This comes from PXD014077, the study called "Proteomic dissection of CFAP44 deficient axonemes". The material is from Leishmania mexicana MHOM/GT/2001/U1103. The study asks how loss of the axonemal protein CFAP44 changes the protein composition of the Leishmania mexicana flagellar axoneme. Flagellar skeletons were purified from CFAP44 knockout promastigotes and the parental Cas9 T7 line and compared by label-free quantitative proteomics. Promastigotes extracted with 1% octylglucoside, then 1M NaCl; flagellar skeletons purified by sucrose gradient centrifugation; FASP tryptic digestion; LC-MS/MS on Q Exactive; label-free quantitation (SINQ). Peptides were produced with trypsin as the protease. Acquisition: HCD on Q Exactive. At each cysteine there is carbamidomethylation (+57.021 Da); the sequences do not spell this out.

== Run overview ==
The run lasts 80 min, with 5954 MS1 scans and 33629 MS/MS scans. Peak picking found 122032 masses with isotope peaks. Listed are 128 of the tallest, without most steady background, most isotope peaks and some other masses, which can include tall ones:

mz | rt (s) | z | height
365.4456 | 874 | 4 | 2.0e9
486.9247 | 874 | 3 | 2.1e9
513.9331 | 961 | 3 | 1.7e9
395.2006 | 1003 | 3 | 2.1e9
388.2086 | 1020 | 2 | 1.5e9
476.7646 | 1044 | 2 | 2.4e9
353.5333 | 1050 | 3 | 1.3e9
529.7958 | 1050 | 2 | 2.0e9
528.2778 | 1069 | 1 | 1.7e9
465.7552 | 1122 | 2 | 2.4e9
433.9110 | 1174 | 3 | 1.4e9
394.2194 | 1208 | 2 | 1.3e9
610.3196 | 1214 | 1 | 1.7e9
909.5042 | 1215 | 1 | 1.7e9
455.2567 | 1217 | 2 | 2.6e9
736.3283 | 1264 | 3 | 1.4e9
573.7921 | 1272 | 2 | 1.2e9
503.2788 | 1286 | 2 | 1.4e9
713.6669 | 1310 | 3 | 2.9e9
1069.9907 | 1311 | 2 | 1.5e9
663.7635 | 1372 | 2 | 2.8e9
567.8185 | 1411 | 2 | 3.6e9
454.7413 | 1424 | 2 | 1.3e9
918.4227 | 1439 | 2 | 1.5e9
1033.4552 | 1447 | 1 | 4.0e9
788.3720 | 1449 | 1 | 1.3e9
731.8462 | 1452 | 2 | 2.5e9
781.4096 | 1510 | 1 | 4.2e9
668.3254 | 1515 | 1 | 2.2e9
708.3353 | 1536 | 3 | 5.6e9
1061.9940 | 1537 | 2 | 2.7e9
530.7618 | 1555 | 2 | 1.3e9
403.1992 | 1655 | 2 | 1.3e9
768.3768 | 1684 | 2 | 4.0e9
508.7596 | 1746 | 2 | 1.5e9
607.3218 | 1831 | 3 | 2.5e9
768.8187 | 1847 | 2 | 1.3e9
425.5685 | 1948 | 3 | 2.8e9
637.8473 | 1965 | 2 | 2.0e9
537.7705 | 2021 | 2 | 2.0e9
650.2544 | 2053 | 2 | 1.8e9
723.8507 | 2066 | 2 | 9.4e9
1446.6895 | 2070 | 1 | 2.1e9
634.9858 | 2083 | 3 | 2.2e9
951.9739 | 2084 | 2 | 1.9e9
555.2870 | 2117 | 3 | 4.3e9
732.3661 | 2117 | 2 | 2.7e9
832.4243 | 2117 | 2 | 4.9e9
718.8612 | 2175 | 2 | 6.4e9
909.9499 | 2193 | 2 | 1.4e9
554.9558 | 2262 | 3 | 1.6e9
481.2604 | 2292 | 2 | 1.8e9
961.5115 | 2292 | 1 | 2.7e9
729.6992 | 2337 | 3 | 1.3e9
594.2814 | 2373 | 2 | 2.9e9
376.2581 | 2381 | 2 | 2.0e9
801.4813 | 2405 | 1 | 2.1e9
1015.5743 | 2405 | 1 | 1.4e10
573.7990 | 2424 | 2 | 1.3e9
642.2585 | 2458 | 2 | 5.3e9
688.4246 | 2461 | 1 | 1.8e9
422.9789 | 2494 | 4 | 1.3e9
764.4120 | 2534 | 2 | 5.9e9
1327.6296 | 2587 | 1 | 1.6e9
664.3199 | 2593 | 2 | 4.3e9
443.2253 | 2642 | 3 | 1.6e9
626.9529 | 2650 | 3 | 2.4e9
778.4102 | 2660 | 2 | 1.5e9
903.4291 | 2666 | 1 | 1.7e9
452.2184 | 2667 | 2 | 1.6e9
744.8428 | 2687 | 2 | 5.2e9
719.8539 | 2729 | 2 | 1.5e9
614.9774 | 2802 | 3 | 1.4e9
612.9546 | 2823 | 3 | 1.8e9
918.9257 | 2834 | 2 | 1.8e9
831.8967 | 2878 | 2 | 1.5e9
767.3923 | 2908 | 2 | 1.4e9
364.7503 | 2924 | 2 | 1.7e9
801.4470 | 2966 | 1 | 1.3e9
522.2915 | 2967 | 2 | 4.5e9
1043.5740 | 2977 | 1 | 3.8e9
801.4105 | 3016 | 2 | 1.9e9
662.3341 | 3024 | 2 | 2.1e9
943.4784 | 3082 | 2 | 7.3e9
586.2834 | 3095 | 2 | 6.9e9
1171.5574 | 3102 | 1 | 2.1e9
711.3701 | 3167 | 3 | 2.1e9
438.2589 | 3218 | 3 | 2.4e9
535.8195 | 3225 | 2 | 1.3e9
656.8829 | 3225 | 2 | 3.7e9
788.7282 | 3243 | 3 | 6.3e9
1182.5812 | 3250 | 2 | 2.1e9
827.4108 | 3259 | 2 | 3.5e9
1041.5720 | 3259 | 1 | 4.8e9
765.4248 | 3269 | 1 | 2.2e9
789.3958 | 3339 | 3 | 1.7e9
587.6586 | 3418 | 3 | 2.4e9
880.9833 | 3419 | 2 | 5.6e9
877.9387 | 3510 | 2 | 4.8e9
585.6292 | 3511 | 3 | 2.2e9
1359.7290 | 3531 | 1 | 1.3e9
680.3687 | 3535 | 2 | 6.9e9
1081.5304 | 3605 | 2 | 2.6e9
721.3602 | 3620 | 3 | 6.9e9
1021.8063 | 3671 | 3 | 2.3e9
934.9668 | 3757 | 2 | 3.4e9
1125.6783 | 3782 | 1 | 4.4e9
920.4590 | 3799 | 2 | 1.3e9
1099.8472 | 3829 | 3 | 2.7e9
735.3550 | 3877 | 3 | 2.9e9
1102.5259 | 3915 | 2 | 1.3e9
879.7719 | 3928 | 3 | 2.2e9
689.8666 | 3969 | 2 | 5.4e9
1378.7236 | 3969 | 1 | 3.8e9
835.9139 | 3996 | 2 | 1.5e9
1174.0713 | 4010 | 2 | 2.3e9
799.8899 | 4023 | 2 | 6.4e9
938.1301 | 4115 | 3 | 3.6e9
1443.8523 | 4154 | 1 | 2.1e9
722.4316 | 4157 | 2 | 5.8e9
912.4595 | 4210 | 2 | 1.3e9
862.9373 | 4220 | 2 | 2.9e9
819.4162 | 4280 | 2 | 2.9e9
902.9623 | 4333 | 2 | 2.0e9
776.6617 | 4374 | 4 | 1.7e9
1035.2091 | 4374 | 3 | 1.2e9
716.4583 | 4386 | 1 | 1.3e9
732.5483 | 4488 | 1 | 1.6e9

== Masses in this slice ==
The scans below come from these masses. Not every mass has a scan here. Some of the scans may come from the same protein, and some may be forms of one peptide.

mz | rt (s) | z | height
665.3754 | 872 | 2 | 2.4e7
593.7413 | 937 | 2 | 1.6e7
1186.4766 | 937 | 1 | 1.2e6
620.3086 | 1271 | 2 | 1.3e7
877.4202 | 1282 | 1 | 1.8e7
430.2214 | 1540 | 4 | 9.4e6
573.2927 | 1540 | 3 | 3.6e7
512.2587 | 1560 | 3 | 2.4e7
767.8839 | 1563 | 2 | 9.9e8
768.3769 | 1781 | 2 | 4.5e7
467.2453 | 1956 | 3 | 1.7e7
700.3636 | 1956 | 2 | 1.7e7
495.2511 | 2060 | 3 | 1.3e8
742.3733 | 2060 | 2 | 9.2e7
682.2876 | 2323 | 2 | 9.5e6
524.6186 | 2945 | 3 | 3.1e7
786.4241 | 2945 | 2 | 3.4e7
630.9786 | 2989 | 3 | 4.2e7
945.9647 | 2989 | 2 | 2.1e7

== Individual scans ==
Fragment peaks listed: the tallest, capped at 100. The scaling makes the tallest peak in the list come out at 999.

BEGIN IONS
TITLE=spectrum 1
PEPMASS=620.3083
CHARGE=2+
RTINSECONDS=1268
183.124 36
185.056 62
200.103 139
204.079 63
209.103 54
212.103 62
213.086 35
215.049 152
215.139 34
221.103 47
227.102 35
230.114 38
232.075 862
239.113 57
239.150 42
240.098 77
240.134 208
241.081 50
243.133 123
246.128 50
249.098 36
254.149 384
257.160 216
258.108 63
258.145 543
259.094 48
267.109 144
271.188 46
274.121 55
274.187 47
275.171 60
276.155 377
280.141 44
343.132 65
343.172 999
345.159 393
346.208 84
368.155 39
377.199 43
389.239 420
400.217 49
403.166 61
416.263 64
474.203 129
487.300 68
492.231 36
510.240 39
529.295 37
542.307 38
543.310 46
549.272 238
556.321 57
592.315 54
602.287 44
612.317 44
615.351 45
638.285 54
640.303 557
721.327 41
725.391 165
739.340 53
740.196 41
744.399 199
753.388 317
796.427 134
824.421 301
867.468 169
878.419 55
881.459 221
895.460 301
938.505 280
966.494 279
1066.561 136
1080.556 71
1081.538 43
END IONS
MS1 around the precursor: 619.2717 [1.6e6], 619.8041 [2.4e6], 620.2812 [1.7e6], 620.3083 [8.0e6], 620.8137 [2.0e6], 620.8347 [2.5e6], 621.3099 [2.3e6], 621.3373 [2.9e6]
Identified fragments: -
Rank 1: no peptide assigned

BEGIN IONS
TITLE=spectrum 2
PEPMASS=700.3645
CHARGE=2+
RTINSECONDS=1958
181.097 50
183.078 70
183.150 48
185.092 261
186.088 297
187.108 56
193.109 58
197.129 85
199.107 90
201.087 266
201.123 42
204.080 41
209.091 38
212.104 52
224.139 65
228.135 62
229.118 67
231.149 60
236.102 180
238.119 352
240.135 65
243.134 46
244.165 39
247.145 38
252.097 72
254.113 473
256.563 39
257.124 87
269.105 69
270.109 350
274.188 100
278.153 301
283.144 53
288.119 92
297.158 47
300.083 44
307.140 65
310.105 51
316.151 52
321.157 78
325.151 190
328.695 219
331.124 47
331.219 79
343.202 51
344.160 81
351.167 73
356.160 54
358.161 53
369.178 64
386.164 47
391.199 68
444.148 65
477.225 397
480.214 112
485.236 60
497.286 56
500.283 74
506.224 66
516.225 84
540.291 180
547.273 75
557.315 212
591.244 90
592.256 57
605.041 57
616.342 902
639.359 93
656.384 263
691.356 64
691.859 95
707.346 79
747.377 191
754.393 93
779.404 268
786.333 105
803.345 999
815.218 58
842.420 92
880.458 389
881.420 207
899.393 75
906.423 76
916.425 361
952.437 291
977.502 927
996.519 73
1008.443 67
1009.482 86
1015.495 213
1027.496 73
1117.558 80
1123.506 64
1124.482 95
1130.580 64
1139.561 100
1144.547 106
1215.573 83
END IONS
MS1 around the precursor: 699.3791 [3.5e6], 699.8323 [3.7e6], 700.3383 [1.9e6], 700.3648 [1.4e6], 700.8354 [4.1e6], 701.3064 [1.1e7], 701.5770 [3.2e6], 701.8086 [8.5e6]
Identified fragments:
331.22  y_2 +RR
557.32  y_4 +PE
656.38  y_5 +V
201.09  b_2 +EA
288.12  b_3 +S
516.23  b_5 +VE
540.29  y_4-NH3
639.36  y_5-NH3
996.52  y_8-NH3
183.08  b_2-H2O
270.11  b_3-H2O
369.18  b_4-H2O
691.36  p-H2O^2
691.86  p-H2O^2 13C
Rank 1: EASVEIDVPERR
Estimated probability: 0.90
Protein: Kinesin (LMXM_16_1460, E9AQV9)

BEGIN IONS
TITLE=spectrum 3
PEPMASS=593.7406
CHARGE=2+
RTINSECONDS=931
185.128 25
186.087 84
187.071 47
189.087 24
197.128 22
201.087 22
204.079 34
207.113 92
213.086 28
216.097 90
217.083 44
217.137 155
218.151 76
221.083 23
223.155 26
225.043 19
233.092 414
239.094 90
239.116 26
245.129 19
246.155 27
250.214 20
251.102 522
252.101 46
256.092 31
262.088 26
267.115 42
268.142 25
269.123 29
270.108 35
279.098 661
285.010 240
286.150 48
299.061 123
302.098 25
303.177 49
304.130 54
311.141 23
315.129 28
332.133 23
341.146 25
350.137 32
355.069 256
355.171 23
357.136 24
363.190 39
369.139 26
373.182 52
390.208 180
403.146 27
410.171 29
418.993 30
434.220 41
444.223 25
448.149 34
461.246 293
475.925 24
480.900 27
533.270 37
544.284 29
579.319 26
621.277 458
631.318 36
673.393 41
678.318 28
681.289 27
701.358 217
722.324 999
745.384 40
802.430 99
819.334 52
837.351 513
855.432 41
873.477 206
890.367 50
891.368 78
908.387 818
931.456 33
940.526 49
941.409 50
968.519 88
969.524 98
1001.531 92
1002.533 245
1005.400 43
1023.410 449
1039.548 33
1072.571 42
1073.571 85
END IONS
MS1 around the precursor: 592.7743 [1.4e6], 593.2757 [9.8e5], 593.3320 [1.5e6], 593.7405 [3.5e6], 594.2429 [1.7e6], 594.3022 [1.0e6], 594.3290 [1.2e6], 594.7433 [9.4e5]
Identified fragments:
303.18  y_2 +QR
390.21  y_3 +S
461.25  y_4 +A
621.28  y_5 +C
311.14  y_5^2
722.32  y_6 +T
837.35  y_7 +D
908.39  y_8 +A
1023.41  y_9 +D
279.10  b_2 +YD
350.14  b_3 +A
286.15  y_2-NH3
373.18  y_3-NH3
444.22  y_4-NH3
819.33  y_7-H2O
410.17  y_7-H2O^2
891.37  y_8-NH3
1005.40  y_9-H2O
251.10  a_2
187.07  int DA
189.09  int DT-CO
216.10  int SQ
217.08  int DT
262.09  int TC
302.10  int DAD
403.15  int DADT
448.15  int ADTC
Rank 1: YDADTCASQR
Estimated probability: 0.90
Protein: Kinesin (LMXM_16_1460, E9AQV9)

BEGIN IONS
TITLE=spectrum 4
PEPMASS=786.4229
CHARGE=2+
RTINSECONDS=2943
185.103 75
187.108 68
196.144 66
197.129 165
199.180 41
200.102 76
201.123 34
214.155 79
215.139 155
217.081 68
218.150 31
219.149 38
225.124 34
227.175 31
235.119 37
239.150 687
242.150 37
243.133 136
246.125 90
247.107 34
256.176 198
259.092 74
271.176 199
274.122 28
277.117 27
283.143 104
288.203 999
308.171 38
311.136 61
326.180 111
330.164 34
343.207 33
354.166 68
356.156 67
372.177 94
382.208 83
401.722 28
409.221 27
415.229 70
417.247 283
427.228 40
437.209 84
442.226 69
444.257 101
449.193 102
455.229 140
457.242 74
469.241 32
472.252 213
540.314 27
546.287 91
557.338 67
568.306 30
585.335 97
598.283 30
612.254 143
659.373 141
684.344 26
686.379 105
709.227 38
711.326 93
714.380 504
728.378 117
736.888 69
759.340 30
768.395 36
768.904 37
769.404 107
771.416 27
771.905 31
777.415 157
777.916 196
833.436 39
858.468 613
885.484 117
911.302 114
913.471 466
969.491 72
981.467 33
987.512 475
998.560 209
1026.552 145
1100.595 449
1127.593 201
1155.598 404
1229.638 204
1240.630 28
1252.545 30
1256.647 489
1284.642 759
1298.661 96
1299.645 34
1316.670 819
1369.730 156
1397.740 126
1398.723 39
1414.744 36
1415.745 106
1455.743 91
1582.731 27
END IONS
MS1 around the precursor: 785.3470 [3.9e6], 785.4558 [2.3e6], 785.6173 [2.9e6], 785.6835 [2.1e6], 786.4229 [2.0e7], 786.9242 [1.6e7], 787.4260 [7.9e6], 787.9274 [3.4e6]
Identified fragments:
288.20  y_2 +LR
417.25  y_3 +E
546.29  y_4 +E
659.37  y_5 +L
858.47  y_7 +AQ
987.51  y_8 +E
1100.60  y_9 +L
1229.64  y_10 +E
1316.67  y_11 +S
736.89  y_12^2 +R
256.18  b_2 +VR
343.21  b_3 +S
472.25  b_4 +E
585.34  b_5 +L
714.38  b_6 +E
913.47  b_8 +AQ
457.24  b_8^2
1026.55  b_9 +L
1155.60  b_10 +E
1284.64  b_11 +E
1397.74  b_12 +L
271.18  y_2-NH3
969.49  y_8-H2O
1298.66  y_11-H2O
1299.65  y_11-NH3
1455.74  y_12-NH3
728.38  y_12-NH3^2
239.15  b_2-NH3
326.18  b_3-NH3
455.23  b_4-NH3
568.31  b_5-NH3
768.40  b_7-NH3
444.26  a_4
557.34  a_5
686.38  a_6
885.48  a_8
998.56  a_9
1256.65  a_11
1369.73  a_12
777.42  p-H2O^2
777.92  p-NH3^2
200.10  int AQ
214.16  int QL-CO
215.14  int EL-CO
217.08  int SE
225.12  int EL-H2O
242.15  int QL
243.13  int EL
259.09  int EE
330.16  int SEL
354.17  int ELE-H2O
372.18  int ELE
442.23  int LEAQ
Rank 1: VRSELEAQLEELR
Estimated probability: 0.99
Protein: Kinesin (LMXM_16_1460, E9AQV9)

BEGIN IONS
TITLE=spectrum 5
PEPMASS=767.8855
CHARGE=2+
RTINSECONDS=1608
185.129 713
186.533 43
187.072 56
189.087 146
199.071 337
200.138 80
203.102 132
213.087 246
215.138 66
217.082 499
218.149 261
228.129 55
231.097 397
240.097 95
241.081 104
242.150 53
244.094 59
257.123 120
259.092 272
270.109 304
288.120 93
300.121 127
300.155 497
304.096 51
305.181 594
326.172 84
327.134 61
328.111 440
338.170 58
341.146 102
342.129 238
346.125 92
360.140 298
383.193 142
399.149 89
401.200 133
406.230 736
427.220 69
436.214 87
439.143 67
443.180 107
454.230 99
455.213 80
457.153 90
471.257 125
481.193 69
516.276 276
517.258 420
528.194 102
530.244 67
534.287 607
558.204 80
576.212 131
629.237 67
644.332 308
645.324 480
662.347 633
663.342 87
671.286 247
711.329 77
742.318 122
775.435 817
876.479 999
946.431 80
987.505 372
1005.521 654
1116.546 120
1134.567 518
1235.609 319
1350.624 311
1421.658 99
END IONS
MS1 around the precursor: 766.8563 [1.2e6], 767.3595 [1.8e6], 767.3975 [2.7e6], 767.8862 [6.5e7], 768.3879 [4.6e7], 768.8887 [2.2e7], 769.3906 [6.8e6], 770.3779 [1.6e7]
Identified fragments:
218.15  y_2 +AK
305.18  y_3 +S
406.23  y_4 +T
534.29  y_5 +Q
662.35  y_6 +Q
775.44  y_7 +L
876.48  y_8 +T
1005.52  y_9 +E
1134.57  y_10 +E
1235.61  y_11 +T
1350.62  y_12 +D
1421.66  y_13 +A
711.33  y_13^2
185.13  b_2 +LA
300.16  b_3 +D
401.20  b_4 +T
530.24  b_5 +E
200.14  y_2-H2O
516.28  y_5-H2O
517.26  y_5-NH3
644.33  y_6-H2O
645.32  y_6-NH3
987.51  y_9-H2O
1116.55  y_10-H2O
383.19  b_4-H2O
742.32  b_7-H2O
187.07  int AD
189.09  int TS
199.07  int DT-H2O
203.10  int TE-CO
213.09  int TE-H2O
215.14  int TL
217.08  int DT
231.10  int TE
241.08  int EE-H2O
242.15  int LQ
257.12  int QQ
259.09  int EE
270.11  int ADT-H2O
288.12  int ADT
328.11  int DTE-H2O
342.13  int TEE-H2O
346.13  int DTE
360.14  int TEE
471.26  int TLQQ
Rank 1: LADTEETLQQTSAK
Estimated probability: 0.99
Protein: Kinesin (LMXM_16_1460, E9AQV9)

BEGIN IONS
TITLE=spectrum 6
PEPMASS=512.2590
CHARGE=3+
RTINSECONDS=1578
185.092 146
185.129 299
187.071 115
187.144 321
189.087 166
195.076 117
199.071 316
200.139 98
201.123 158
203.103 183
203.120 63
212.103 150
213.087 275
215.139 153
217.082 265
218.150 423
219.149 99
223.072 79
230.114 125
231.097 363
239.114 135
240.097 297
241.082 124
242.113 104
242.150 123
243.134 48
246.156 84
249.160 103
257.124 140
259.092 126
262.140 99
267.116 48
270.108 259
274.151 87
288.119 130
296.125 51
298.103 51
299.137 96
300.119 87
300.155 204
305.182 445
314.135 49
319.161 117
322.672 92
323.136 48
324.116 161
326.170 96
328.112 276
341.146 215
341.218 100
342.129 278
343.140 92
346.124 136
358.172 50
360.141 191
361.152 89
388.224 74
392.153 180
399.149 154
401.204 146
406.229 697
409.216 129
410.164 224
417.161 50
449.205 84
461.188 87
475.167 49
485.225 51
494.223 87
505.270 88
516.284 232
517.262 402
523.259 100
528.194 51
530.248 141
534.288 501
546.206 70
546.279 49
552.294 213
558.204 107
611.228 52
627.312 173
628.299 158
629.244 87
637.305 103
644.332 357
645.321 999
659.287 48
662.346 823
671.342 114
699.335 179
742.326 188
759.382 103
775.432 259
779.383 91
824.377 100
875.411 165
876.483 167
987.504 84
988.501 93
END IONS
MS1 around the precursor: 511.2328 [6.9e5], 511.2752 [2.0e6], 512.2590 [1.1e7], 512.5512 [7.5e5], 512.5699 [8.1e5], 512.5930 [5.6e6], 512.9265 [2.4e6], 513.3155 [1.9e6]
Same neutral mass as scan 5, at another charge and at about the same time. The peaks in common include scan 5's b_5, y_2, y_3, y_4, y_5, y_6, y_7 and y_8.
Identified fragments:
218.15  y_2 +AK
305.18  y_3 +S
406.23  y_4 +T
534.29  y_5 +Q
662.35  y_6 +Q
775.43  y_7 +L
388.22  y_7^2
876.48  y_8 +T
185.13  b_2 +LA
300.16  b_3 +D
401.20  b_4 +T
530.25  b_5 +E
659.29  b_6 +E
200.14  y_2-H2O
201.12  y_2-NH3
516.28  y_5-H2O
517.26  y_5-NH3
644.33  y_6-H2O
645.32  y_6-NH3
322.67  y_6-H2O^2
987.50  y_9-H2O
988.50  y_9-NH3
742.33  b_7-H2O
187.07  int AD
187.14  int TL-CO
189.09  int TS
199.07  int DT-H2O
203.10  int TE-CO
212.10  int QT-H2O
213.09  int TE-H2O
215.14  int TL
217.08  int DT
230.11  int QT
231.10  int TE
241.08  int EE-H2O
242.15  int LQ
257.12  int QQ
259.09  int EE
270.11  int ADT-H2O
288.12  int ADT
328.11  int DTE-H2O
342.13  int TEE-H2O
346.12  int DTE
358.17  int QQT
360.14  int TEE
417.16  int ADTE
461.19  int TEET
475.17  int DTEE
Rank 1: LADTEETLQQTSAK
Estimated probability: 0.99
Protein: Kinesin (LMXM_16_1460, E9AQV9)

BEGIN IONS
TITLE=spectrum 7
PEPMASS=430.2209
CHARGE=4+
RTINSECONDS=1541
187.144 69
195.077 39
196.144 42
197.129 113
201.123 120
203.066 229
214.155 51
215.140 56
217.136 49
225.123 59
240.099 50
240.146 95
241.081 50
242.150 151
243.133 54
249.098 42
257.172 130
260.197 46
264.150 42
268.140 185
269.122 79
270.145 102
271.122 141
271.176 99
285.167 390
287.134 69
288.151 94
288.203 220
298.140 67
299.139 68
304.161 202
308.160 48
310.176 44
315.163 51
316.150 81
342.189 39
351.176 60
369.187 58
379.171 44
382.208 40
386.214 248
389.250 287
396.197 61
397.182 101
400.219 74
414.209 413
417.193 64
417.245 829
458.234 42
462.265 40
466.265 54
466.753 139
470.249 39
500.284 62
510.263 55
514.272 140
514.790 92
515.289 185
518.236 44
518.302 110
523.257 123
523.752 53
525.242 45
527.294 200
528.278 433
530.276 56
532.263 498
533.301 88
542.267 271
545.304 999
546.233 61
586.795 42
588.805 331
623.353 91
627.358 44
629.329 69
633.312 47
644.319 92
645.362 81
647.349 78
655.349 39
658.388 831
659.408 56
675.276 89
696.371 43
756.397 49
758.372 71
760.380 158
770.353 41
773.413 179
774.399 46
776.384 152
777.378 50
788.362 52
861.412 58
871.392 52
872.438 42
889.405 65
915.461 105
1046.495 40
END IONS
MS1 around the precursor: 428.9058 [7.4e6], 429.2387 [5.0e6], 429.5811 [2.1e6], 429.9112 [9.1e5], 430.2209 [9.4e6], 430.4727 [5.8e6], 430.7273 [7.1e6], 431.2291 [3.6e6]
Identified fragments:
288.20  y_2 +LR
389.25  y_3 +T
776.38  y_6 +EEE
532.26  y_8^2 +MR
588.81  y_9^2 +L
285.17  b_2 +RQ
414.21  b_3 +E
542.27  b_4 +Q
655.35  b_5 +L
271.18  y_2-NH3
500.28  y_4-H2O
629.33  y_5-H2O
315.16  y_5-H2O^2
758.37  y_6-H2O
915.46  y_7-NH3
458.23  y_7-NH3^2
1046.50  y_8-NH3
523.26  y_8-H2O^2
523.75  y_8-NH3^2
644.32  y_10-NH3^2
268.14  b_2-NH3
396.20  b_3-H2O
397.18  b_3-NH3
525.24  b_4-NH3
257.17  a_2
386.21  a_3
514.27  a_4
627.36  a_5
417.19  int MRE
530.28  int LMRE
546.23  int MREE
Rank 1: RQEQLMREEETLR
Estimated probability: 0.99
Protein: Kinesin (LMXM_16_1460, E9AQV9)

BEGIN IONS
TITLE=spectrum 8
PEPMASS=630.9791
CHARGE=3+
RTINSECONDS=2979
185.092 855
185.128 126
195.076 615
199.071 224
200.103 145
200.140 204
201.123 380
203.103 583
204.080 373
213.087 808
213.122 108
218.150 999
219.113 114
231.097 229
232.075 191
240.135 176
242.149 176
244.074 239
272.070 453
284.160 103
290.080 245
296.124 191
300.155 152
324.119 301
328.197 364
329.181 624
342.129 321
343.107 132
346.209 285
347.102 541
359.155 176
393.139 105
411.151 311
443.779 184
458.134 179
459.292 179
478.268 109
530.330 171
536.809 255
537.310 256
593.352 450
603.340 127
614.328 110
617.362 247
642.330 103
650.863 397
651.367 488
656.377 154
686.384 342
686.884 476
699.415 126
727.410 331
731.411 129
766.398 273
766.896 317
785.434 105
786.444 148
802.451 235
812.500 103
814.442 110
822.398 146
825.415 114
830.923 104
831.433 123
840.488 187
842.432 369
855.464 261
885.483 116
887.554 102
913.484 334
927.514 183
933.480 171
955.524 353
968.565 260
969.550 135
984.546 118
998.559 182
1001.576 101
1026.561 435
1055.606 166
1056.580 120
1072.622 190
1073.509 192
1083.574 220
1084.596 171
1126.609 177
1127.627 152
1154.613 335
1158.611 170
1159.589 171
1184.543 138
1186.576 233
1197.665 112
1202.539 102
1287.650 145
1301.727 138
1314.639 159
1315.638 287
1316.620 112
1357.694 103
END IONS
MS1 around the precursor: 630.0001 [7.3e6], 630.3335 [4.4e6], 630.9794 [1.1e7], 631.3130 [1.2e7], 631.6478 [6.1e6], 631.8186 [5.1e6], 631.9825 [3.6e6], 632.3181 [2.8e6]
Identified fragments:
218.15  y_2 +AK
346.21  y_3 +Q
459.29  y_4 +L
530.33  y_5 +A
617.36  y_6 +S
443.78  y_8^2 +RL
1001.58  y_9 +D
536.81  y_10^2 +A
593.35  y_11^2 +L
650.86  y_12^2 +D
686.38  y_13^2 +A
766.40  y_14^2 +C
830.92  y_15^2 +E
231.10  b_2 +ET
200.14  y_2-H2O
201.12  y_2-NH3
328.20  y_3-H2O
329.18  y_3-NH3
984.55  y_9-NH3
213.09  b_2-H2O
342.13  b_3-H2O
203.10  a_2
300.16  int ADL
347.10  int CAD
537.31  y_10^2 13C
651.37  y_12^2 13C
686.88  y_13^2 13C
766.90  y_14^2 13C
Rank 1: ETECADLADRLSALQAK
Estimated probability: 0.99
Protein: Kinesin (LMXM_16_1460, E9AQV9)

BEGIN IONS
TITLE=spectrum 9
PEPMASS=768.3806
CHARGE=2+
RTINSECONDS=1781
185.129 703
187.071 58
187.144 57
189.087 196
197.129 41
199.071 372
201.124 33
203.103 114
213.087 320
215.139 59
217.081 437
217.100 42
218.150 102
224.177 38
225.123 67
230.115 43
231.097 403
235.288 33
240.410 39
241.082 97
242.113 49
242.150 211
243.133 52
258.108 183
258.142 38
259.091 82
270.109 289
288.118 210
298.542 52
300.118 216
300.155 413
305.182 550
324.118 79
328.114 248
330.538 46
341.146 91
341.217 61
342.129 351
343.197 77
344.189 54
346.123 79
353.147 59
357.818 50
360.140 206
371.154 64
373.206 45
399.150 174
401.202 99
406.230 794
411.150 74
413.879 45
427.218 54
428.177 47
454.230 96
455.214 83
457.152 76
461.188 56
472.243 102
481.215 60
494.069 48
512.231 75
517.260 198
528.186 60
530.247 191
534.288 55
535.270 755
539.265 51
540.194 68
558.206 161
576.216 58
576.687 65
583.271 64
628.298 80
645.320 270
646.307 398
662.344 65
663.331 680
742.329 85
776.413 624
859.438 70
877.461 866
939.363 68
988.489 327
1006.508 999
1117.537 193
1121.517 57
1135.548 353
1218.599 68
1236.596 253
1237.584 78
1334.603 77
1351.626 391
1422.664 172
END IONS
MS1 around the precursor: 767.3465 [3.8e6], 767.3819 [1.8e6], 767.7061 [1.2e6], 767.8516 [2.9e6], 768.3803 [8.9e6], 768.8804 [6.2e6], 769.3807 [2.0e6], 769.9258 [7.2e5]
Identified fragments:
218.15  y_2 +AK
305.18  y_3 +S
406.23  y_4 +T
535.27  y_5 +E
663.33  y_6 +Q
776.41  y_7 +L
877.46  y_8 +T
1006.51  y_9 +E
1135.55  y_10 +E
1236.60  y_11 +T
1351.63  y_12 +D
1422.66  y_13 +A
185.13  b_2 +LA
300.16  b_3 +D
401.20  b_4 +T
530.25  b_5 +E
201.12  y_2-NH3
517.26  y_5-H2O
645.32  y_6-H2O
646.31  y_6-NH3
988.49  y_9-H2O
1117.54  y_10-H2O
1218.60  y_11-H2O
1334.60  y_12-NH3
512.23  b_5-H2O
742.33  b_7-H2O
373.21  a_4
187.07  int AD
187.14  int TL-CO
189.09  int TS
197.13  int TL-H2O
199.07  int DT-H2O
203.10  int TE-CO
213.09  int TE-H2O
215.14  int TL
217.08  int DT
230.12  int QE-CO
231.10  int TE
241.08  int EE-H2O
242.15  int LQ
258.11  int QE
259.09  int EE
270.11  int ADT-H2O
288.12  int ADT
328.11  int DTE-H2O
342.13  int TEE-H2O
343.20  int TLQ
346.12  int DTE
360.14  int TEE
461.19  int TEET
472.24  int ETLQ
Rank 1: LADTEETLQETSAK
Estimated probability: 0.90
Protein: Kinesin (LMXM_16_1460, E9AQV9)

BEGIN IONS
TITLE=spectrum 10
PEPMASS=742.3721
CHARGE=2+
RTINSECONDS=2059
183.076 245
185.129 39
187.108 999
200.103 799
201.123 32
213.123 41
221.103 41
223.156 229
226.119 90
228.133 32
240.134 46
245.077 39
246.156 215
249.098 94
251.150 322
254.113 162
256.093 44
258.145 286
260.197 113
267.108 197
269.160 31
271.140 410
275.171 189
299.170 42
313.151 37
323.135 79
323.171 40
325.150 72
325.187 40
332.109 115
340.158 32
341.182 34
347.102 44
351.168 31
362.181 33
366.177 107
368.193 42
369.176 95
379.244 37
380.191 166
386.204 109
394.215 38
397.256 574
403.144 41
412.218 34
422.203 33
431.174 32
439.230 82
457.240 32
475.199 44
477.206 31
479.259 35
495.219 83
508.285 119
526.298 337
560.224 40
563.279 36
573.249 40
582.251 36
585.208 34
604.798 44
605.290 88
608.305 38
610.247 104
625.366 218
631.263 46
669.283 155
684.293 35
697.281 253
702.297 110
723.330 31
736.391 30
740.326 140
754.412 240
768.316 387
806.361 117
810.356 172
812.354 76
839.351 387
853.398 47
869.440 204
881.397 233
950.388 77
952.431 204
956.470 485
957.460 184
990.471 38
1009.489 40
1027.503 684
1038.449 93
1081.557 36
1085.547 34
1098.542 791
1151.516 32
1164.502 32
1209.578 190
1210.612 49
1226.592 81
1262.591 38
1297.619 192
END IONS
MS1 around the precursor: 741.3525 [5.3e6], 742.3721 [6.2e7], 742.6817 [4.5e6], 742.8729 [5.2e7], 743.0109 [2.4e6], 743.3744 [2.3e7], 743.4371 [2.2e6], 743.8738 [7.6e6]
Identified fragments:
260.20  y_2 +IK
397.26  y_3 +H
526.30  y_4 +E
625.37  y_5 +V
754.41  y_6 +E
869.44  y_7 +D
956.47  y_8 +S
1027.50  y_9 +A
1098.54  y_10 +A
1226.59  y_11 +Q
187.11  b_2 +SV
258.15  b_3 +A
386.20  b_4 +Q
457.24  b_5 +A
379.24  y_3-H2O
508.29  y_4-H2O
736.39  y_6-H2O
1009.49  y_9-H2O
1209.58  y_11-NH3
604.80  y_11-H2O^2
605.29  y_11-NH3^2
240.13  b_3-H2O
368.19  b_4-H2O
369.18  b_4-NH3
439.23  b_5-H2O
200.10  int AQ
223.16  int HI-CO
245.08  int DE
249.10  int EH-H2O
251.15  int HI
267.11  int EH
271.14  int AQA
299.17  int VAQ
332.11  int SDE
362.18  int EHI-H2O
366.18  int VEH
380.19  int EHI
403.14  int ASDE
431.17  int SDEV
479.26  int VEHI
495.22  int EVEH
Rank 1: SVAQAASDEVEHIK
Estimated probability: 0.99
Protein: Kinesin (LMXM_16_1460, E9AQV9)
Likely interfering peptide: ADCLYRQQEAAINETTDAR, 3+, precursor 742.35. Ions: y_2 246.16, b_3 347.10, y_5 563.28, y_7 806.36, b_9 1164.50

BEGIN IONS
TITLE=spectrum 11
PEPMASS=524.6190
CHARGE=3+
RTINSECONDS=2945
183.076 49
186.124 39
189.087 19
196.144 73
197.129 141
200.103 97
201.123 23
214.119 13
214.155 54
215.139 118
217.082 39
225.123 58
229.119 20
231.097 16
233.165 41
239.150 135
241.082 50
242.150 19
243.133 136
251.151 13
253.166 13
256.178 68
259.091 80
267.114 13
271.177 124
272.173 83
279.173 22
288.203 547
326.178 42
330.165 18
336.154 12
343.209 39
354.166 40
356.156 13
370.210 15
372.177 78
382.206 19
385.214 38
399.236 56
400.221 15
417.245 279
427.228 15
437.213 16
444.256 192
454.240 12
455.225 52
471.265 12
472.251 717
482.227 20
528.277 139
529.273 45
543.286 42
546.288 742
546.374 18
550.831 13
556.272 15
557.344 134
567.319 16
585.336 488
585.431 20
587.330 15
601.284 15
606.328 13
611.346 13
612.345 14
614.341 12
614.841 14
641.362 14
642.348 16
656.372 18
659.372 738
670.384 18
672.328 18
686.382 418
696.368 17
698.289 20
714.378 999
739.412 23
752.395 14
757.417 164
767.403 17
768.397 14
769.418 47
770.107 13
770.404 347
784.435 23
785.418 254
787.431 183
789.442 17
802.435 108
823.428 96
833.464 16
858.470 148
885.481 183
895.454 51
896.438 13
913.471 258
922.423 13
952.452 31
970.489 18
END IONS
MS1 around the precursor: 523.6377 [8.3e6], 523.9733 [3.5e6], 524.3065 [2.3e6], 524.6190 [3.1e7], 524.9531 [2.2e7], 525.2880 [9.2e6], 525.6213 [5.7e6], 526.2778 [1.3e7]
Same neutral mass as scan 4, in a different charge state and at about the same time. Shared peaks include that scan's b_5, b_6, b_8, y_2, y_3, y_4, y_5 and y_7.
Identified fragments:
288.20  y_2 +LR
417.25  y_3 +E
546.29  y_4 +E
659.37  y_5 +L
787.43  y_6 +Q
858.47  y_7 +A
256.18  b_2 +VR
343.21  b_3 +S
472.25  b_4 +E
585.34  b_5 +L
714.38  b_6 +E
785.42  b_7 +A
913.47  b_8 +Q
271.18  y_2-NH3
399.24  y_3-H2O
400.22  y_3-NH3
528.28  y_4-H2O
641.36  y_5-H2O
642.35  y_5-NH3
769.42  y_6-H2O
770.40  y_6-NH3
385.21  y_6-H2O^2
970.49  y_8-NH3
239.15  b_2-NH3
454.24  b_4-H2O
455.23  b_4-NH3
567.32  b_5-H2O
696.37  b_6-H2O
767.40  b_7-H2O
895.45  b_8-H2O
896.44  b_8-NH3
444.26  a_4
557.34  a_5
686.38  a_6
757.42  a_7
885.48  a_8
189.09  int SE-CO
200.10  int AQ
214.16  int QL-CO
215.14  int EL-CO
217.08  int SE
225.12  int EL-H2O
231.10  int EE-CO
241.08  int EE-H2O
242.15  int QL
243.13  int EL
259.09  int EE
330.17  int SEL
354.17  int ELE-H2O
372.18  int ELE
Rank 1: VRSELEAQLEELR
Estimated probability: 0.99
Protein: Kinesin (LMXM_16_1460, E9AQV9)

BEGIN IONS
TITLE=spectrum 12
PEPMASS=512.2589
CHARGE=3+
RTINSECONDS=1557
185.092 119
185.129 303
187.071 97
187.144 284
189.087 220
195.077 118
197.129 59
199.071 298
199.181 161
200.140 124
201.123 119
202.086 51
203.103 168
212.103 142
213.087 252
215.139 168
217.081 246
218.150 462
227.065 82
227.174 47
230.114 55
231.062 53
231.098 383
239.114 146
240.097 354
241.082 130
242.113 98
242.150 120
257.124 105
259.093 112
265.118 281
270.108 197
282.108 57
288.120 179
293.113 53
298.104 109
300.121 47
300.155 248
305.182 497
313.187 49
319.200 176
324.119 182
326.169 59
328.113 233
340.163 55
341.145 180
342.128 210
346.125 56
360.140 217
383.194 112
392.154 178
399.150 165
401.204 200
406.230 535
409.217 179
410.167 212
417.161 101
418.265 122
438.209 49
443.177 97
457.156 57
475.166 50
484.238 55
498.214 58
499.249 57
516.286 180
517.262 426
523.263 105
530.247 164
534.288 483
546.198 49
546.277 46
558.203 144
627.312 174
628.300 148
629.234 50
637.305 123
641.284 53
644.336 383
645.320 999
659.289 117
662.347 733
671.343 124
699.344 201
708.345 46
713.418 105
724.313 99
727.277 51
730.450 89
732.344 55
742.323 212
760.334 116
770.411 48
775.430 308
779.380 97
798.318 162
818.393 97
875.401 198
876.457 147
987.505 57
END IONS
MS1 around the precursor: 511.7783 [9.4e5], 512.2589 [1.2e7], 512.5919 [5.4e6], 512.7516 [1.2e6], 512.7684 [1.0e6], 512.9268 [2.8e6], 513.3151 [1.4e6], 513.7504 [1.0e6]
The same precursor as scan 6 and at about the same time. The peaks in common include that scan's b_5, b_6, y_2, y_3, y_4, y_5, y_6 and y_7.
Identified fragments:
218.15  y_2 +AK
305.18  y_3 +S
406.23  y_4 +T
534.29  y_5 +Q
662.35  y_6 +Q
775.43  y_7 +L
185.13  b_2 +LA
300.16  b_3 +D
401.20  b_4 +T
530.25  b_5 +E
659.29  b_6 +E
760.33  b_7 +T
200.14  y_2-H2O
201.12  y_2-NH3
517.26  y_5-NH3
644.34  y_6-H2O
645.32  y_6-NH3
987.51  y_9-H2O
383.19  b_4-H2O
641.28  b_6-H2O
742.32  b_7-H2O
732.34  a_7
270.11  int ADT-H2O
288.12  int ADT
328.11  int DTE-H2O
342.13  int TEE-H2O
346.13  int DTE
360.14  int TEE
417.16  int ADTE
475.17  int DTEE
Rank 1: LADTEETLQQTSAK
Estimated probability: 0.99
Protein: Kinesin (LMXM_16_1460, E9AQV9)

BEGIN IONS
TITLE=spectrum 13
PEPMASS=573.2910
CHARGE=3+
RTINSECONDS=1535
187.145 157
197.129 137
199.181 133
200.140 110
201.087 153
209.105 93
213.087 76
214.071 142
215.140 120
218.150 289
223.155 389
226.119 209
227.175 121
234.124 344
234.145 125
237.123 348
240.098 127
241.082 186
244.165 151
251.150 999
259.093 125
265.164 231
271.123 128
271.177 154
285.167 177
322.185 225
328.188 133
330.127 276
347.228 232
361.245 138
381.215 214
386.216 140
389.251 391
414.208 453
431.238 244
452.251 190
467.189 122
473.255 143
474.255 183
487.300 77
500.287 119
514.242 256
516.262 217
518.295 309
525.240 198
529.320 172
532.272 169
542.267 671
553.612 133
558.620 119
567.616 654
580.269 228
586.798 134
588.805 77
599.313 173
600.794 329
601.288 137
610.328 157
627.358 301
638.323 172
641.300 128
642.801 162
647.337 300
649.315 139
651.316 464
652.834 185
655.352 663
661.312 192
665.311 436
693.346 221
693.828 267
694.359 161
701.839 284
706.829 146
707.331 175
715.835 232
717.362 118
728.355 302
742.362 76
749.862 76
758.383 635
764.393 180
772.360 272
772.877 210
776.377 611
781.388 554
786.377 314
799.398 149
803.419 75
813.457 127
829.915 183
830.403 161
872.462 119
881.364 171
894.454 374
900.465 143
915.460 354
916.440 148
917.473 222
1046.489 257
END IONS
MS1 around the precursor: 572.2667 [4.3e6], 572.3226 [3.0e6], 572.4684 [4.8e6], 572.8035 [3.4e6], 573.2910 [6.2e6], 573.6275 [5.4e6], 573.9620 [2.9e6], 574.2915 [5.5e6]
The same neutral mass as scan 7, in a different charge state and at about the same time. Recurring here: that scan's b_2, b_3, b_4, b_5, y_3, y_6 and y_9^2.
Identified fragments:
389.25  y_3 +TLR
518.30  y_4 +E
647.34  y_5 +E
776.38  y_6 +E
588.81  y_9^2 +LMR
652.83  y_10^2 +Q
717.36  y_11^2 +E
781.39  y_12^2 +Q
285.17  b_2 +RQ
414.21  b_3 +E
542.27  b_4 +Q
655.35  b_5 +L
600.79  b_9^2
665.31  b_10^2 +E
715.84  b_11^2 +T
271.18  y_2-NH3
500.29  y_4-H2O
915.46  y_7-NH3
1046.49  y_8-NH3
772.88  y_12-NH3^2
525.24  b_4-NH3
638.32  b_5-NH3
706.83  b_11-H2O^2
707.33  b_11-NH3^2
386.22  a_3
627.36  a_5
567.62  p-NH3^3
Rank 1: RQEQLMREEETLR
Estimated probability: 0.99
Protein: Kinesin (LMXM_16_1460, E9AQV9)

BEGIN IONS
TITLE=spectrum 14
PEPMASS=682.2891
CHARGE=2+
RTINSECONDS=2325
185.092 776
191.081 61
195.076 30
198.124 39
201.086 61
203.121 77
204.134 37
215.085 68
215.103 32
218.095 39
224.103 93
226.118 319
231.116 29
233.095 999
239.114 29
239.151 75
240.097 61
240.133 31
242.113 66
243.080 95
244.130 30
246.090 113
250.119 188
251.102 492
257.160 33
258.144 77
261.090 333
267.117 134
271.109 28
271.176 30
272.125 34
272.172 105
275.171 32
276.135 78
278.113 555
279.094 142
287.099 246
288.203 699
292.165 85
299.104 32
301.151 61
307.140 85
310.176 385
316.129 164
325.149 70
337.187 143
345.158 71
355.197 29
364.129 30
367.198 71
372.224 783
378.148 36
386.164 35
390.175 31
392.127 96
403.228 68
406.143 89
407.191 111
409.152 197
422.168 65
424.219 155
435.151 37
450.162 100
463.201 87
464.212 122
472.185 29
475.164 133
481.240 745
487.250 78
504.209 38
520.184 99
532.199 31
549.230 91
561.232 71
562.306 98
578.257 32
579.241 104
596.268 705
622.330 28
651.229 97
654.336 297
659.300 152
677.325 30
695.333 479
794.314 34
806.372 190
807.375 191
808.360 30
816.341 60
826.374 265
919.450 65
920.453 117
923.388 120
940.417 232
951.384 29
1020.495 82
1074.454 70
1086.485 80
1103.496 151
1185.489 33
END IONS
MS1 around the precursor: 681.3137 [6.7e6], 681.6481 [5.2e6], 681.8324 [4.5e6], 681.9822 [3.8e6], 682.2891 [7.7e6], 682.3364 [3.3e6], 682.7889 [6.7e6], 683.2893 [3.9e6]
Identified fragments:
310.18  y_2 +YK
424.22  y_3 +N
481.24  y_4 +G
596.27  y_5 +D
695.33  y_6 +V
826.37  y_7 +M
940.42  y_8 +N
261.09  b_2 +EM
292.17  y_2-H2O
407.19  y_3-NH3
464.21  y_4-NH3
578.26  y_5-H2O
579.24  y_5-NH3
677.33  y_6-H2O
808.36  y_7-H2O
923.39  y_8-NH3
243.08  b_2-H2O
406.14  b_3-H2O
520.18  b_4-H2O
651.23  b_5-H2O
233.10  a_2
272.13  int VDG
287.10  int DGN
345.16  int NMV
386.16  int VDGN
409.15  int MYN
450.16  int DGNY
Rank 1: EMYNMVDGNYK
Estimated probability: 0.99
Protein: Kinesin (LMXM_16_1460, E9AQV9)

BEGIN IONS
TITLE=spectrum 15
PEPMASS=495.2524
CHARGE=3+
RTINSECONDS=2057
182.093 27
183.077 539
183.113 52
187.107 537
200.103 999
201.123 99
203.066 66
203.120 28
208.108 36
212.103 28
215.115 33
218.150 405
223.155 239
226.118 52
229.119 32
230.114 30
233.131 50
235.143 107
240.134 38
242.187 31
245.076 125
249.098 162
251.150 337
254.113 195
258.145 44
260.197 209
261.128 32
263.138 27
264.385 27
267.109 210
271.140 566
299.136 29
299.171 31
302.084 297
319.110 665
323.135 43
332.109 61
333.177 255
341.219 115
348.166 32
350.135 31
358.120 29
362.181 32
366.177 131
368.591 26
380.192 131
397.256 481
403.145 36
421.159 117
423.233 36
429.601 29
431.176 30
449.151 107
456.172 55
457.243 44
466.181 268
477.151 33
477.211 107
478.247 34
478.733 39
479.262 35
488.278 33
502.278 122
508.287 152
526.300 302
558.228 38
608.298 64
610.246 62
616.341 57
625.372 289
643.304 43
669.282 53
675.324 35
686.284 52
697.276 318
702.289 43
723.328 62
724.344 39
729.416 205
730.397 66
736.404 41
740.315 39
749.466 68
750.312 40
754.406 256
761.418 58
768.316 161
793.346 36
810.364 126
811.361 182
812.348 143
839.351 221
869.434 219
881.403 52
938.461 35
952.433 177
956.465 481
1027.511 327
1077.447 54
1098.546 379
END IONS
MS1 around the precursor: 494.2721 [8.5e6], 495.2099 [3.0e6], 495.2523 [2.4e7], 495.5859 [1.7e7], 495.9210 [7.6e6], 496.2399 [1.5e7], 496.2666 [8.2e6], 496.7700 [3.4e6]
Same neutral mass as scan 10, in a different charge state and at about the same time. Shared peaks include scan 10's y_3, y_4, y_5, y_6, y_7, y_8, y_9 and y_10.
Identified fragments:
260.20  y_2 +IK
397.26  y_3 +H
526.30  y_4 +E
625.37  y_5 +V
754.41  y_6 +E
869.43  y_7 +D
956.47  y_8 +S
478.73  y_8^2
1027.51  y_9 +A
1098.55  y_10 +A
187.11  b_2 +SV
258.15  b_3 +A
457.24  b_5 +QA
242.19  y_2-H2O
508.29  y_4-H2O
736.40  y_6-H2O
938.46  y_8-H2O
240.13  b_3-H2O
212.10  int AAS-H2O
230.11  int AAS
271.14  int AQA
299.17  int VAQ
332.11  int SDE
348.17  int VEH-H2O
362.18  int EHI-H2O
366.18  int VEH
380.19  int EHI
403.15  int ASDE
431.18  int SDEV
479.26  int VEHI
Rank 1: SVAQAASDEVEHIK
Estimated probability: 0.99
Protein: Kinesin (LMXM_16_1460, E9AQV9)

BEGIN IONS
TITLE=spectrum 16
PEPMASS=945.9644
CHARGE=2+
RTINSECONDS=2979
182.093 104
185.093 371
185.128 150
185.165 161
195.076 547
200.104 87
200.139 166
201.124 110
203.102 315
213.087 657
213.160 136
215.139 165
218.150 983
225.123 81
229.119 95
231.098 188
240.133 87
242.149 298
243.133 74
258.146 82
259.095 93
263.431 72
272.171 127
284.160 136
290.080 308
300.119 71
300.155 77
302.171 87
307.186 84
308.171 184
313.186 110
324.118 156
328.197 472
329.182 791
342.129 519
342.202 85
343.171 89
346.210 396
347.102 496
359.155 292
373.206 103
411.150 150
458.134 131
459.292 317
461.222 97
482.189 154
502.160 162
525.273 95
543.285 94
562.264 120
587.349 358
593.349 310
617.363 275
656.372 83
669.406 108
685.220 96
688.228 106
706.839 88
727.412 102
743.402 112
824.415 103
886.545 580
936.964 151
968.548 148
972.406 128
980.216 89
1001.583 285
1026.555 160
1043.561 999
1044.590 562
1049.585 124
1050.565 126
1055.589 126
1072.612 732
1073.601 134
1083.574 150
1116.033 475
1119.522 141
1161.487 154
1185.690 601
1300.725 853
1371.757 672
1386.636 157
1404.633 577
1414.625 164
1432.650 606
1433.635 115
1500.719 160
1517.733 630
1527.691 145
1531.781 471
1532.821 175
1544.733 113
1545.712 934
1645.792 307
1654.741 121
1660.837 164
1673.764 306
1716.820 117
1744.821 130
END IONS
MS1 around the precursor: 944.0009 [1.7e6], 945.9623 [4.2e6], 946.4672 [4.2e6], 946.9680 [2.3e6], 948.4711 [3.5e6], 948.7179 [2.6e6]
The same neutral mass as scan 8, in a different charge state and at about the same time. Recurring here: that scan's b_2, y_2, y_3, y_4, y_6, y_9 and y_11^2.
Identified fragments:
218.15  y_2 +AK
346.21  y_3 +Q
459.29  y_4 +L
617.36  y_6 +SA
886.55  y_8 +RL
1001.58  y_9 +D
1072.61  y_10 +A
1185.69  y_11 +L
593.35  y_11^2
1300.73  y_12 +D
1371.76  y_13 +A
1531.78  y_14 +C
1660.84  y_15 +E
231.10  b_2 +ET
1161.49  b_10
1432.65  b_13 +LSA
1545.71  b_14 +L
1673.76  b_15 +Q
1744.82  b_16 +A
200.14  y_2-H2O
201.12  y_2-NH3
328.20  y_3-H2O
329.18  y_3-NH3
1055.59  y_10-NH3
213.09  b_2-H2O
342.13  b_3-H2O
502.16  b_4-H2O
688.23  b_6-H2O
1414.63  b_13-H2O
1527.69  b_14-H2O
203.10  a_2
1517.73  a_14
1645.79  a_15
1716.82  a_16
936.96  p-H2O^2
185.13  int LA
200.10  int QA
229.12  int DL
242.15  int LQ
290.08  int EC
300.16  int ADL
313.19  int ALQ
343.17  int ADR
347.10  int CAD
Rank 1: ETECADLADRLSALQAK
Estimated probability: 0.99
Protein: Kinesin (LMXM_16_1460, E9AQV9)

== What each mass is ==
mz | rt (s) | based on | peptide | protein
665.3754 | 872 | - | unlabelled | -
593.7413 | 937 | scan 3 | YDADTCASQR | Kinesin (E9AQV9)
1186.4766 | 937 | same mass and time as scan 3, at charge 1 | YDADTCASQR | Kinesin (E9AQV9)
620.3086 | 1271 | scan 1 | unlabelled | -
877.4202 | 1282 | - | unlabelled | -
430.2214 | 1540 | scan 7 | RQEQLMREEETLR | Kinesin (E9AQV9)
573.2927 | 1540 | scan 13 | RQEQLMREEETLR | Kinesin (E9AQV9)
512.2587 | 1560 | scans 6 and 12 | LADTEETLQQTSAK | Kinesin (E9AQV9)
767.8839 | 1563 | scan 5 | LADTEETLQQTSAK | Kinesin (E9AQV9)
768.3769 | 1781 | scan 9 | LADTEETLQETSAK | Kinesin (E9AQV9)
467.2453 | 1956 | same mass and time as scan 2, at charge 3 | EASVEIDVPERR | Kinesin (E9AQV9)
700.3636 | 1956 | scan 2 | EASVEIDVPERR | Kinesin (E9AQV9)
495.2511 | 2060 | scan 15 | SVAQAASDEVEHIK | Kinesin (E9AQV9)
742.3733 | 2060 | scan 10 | SVAQAASDEVEHIK | Kinesin (E9AQV9)
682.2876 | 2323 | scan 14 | EMYNMVDGNYK | Kinesin (E9AQV9)
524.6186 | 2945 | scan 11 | VRSELEAQLEELR | Kinesin (E9AQV9)
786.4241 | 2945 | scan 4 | VRSELEAQLEELR | Kinesin (E9AQV9)
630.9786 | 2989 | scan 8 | ETECADLADRLSALQAK | Kinesin (E9AQV9)
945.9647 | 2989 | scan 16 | ETECADLADRLSALQAK | Kinesin (E9AQV9)

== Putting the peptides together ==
- Scans 2, 3, 4, 5, 6, 7, 8, 9, 10, 11, 12, 13, 14, 15 and 16: 9 peptides of Kinesin (LMXM_16_1460, E9AQV9). These scans cover residues 749-788, 818-830, 854-881, 2437-2461 and 2483-2494 of its 2531 residues.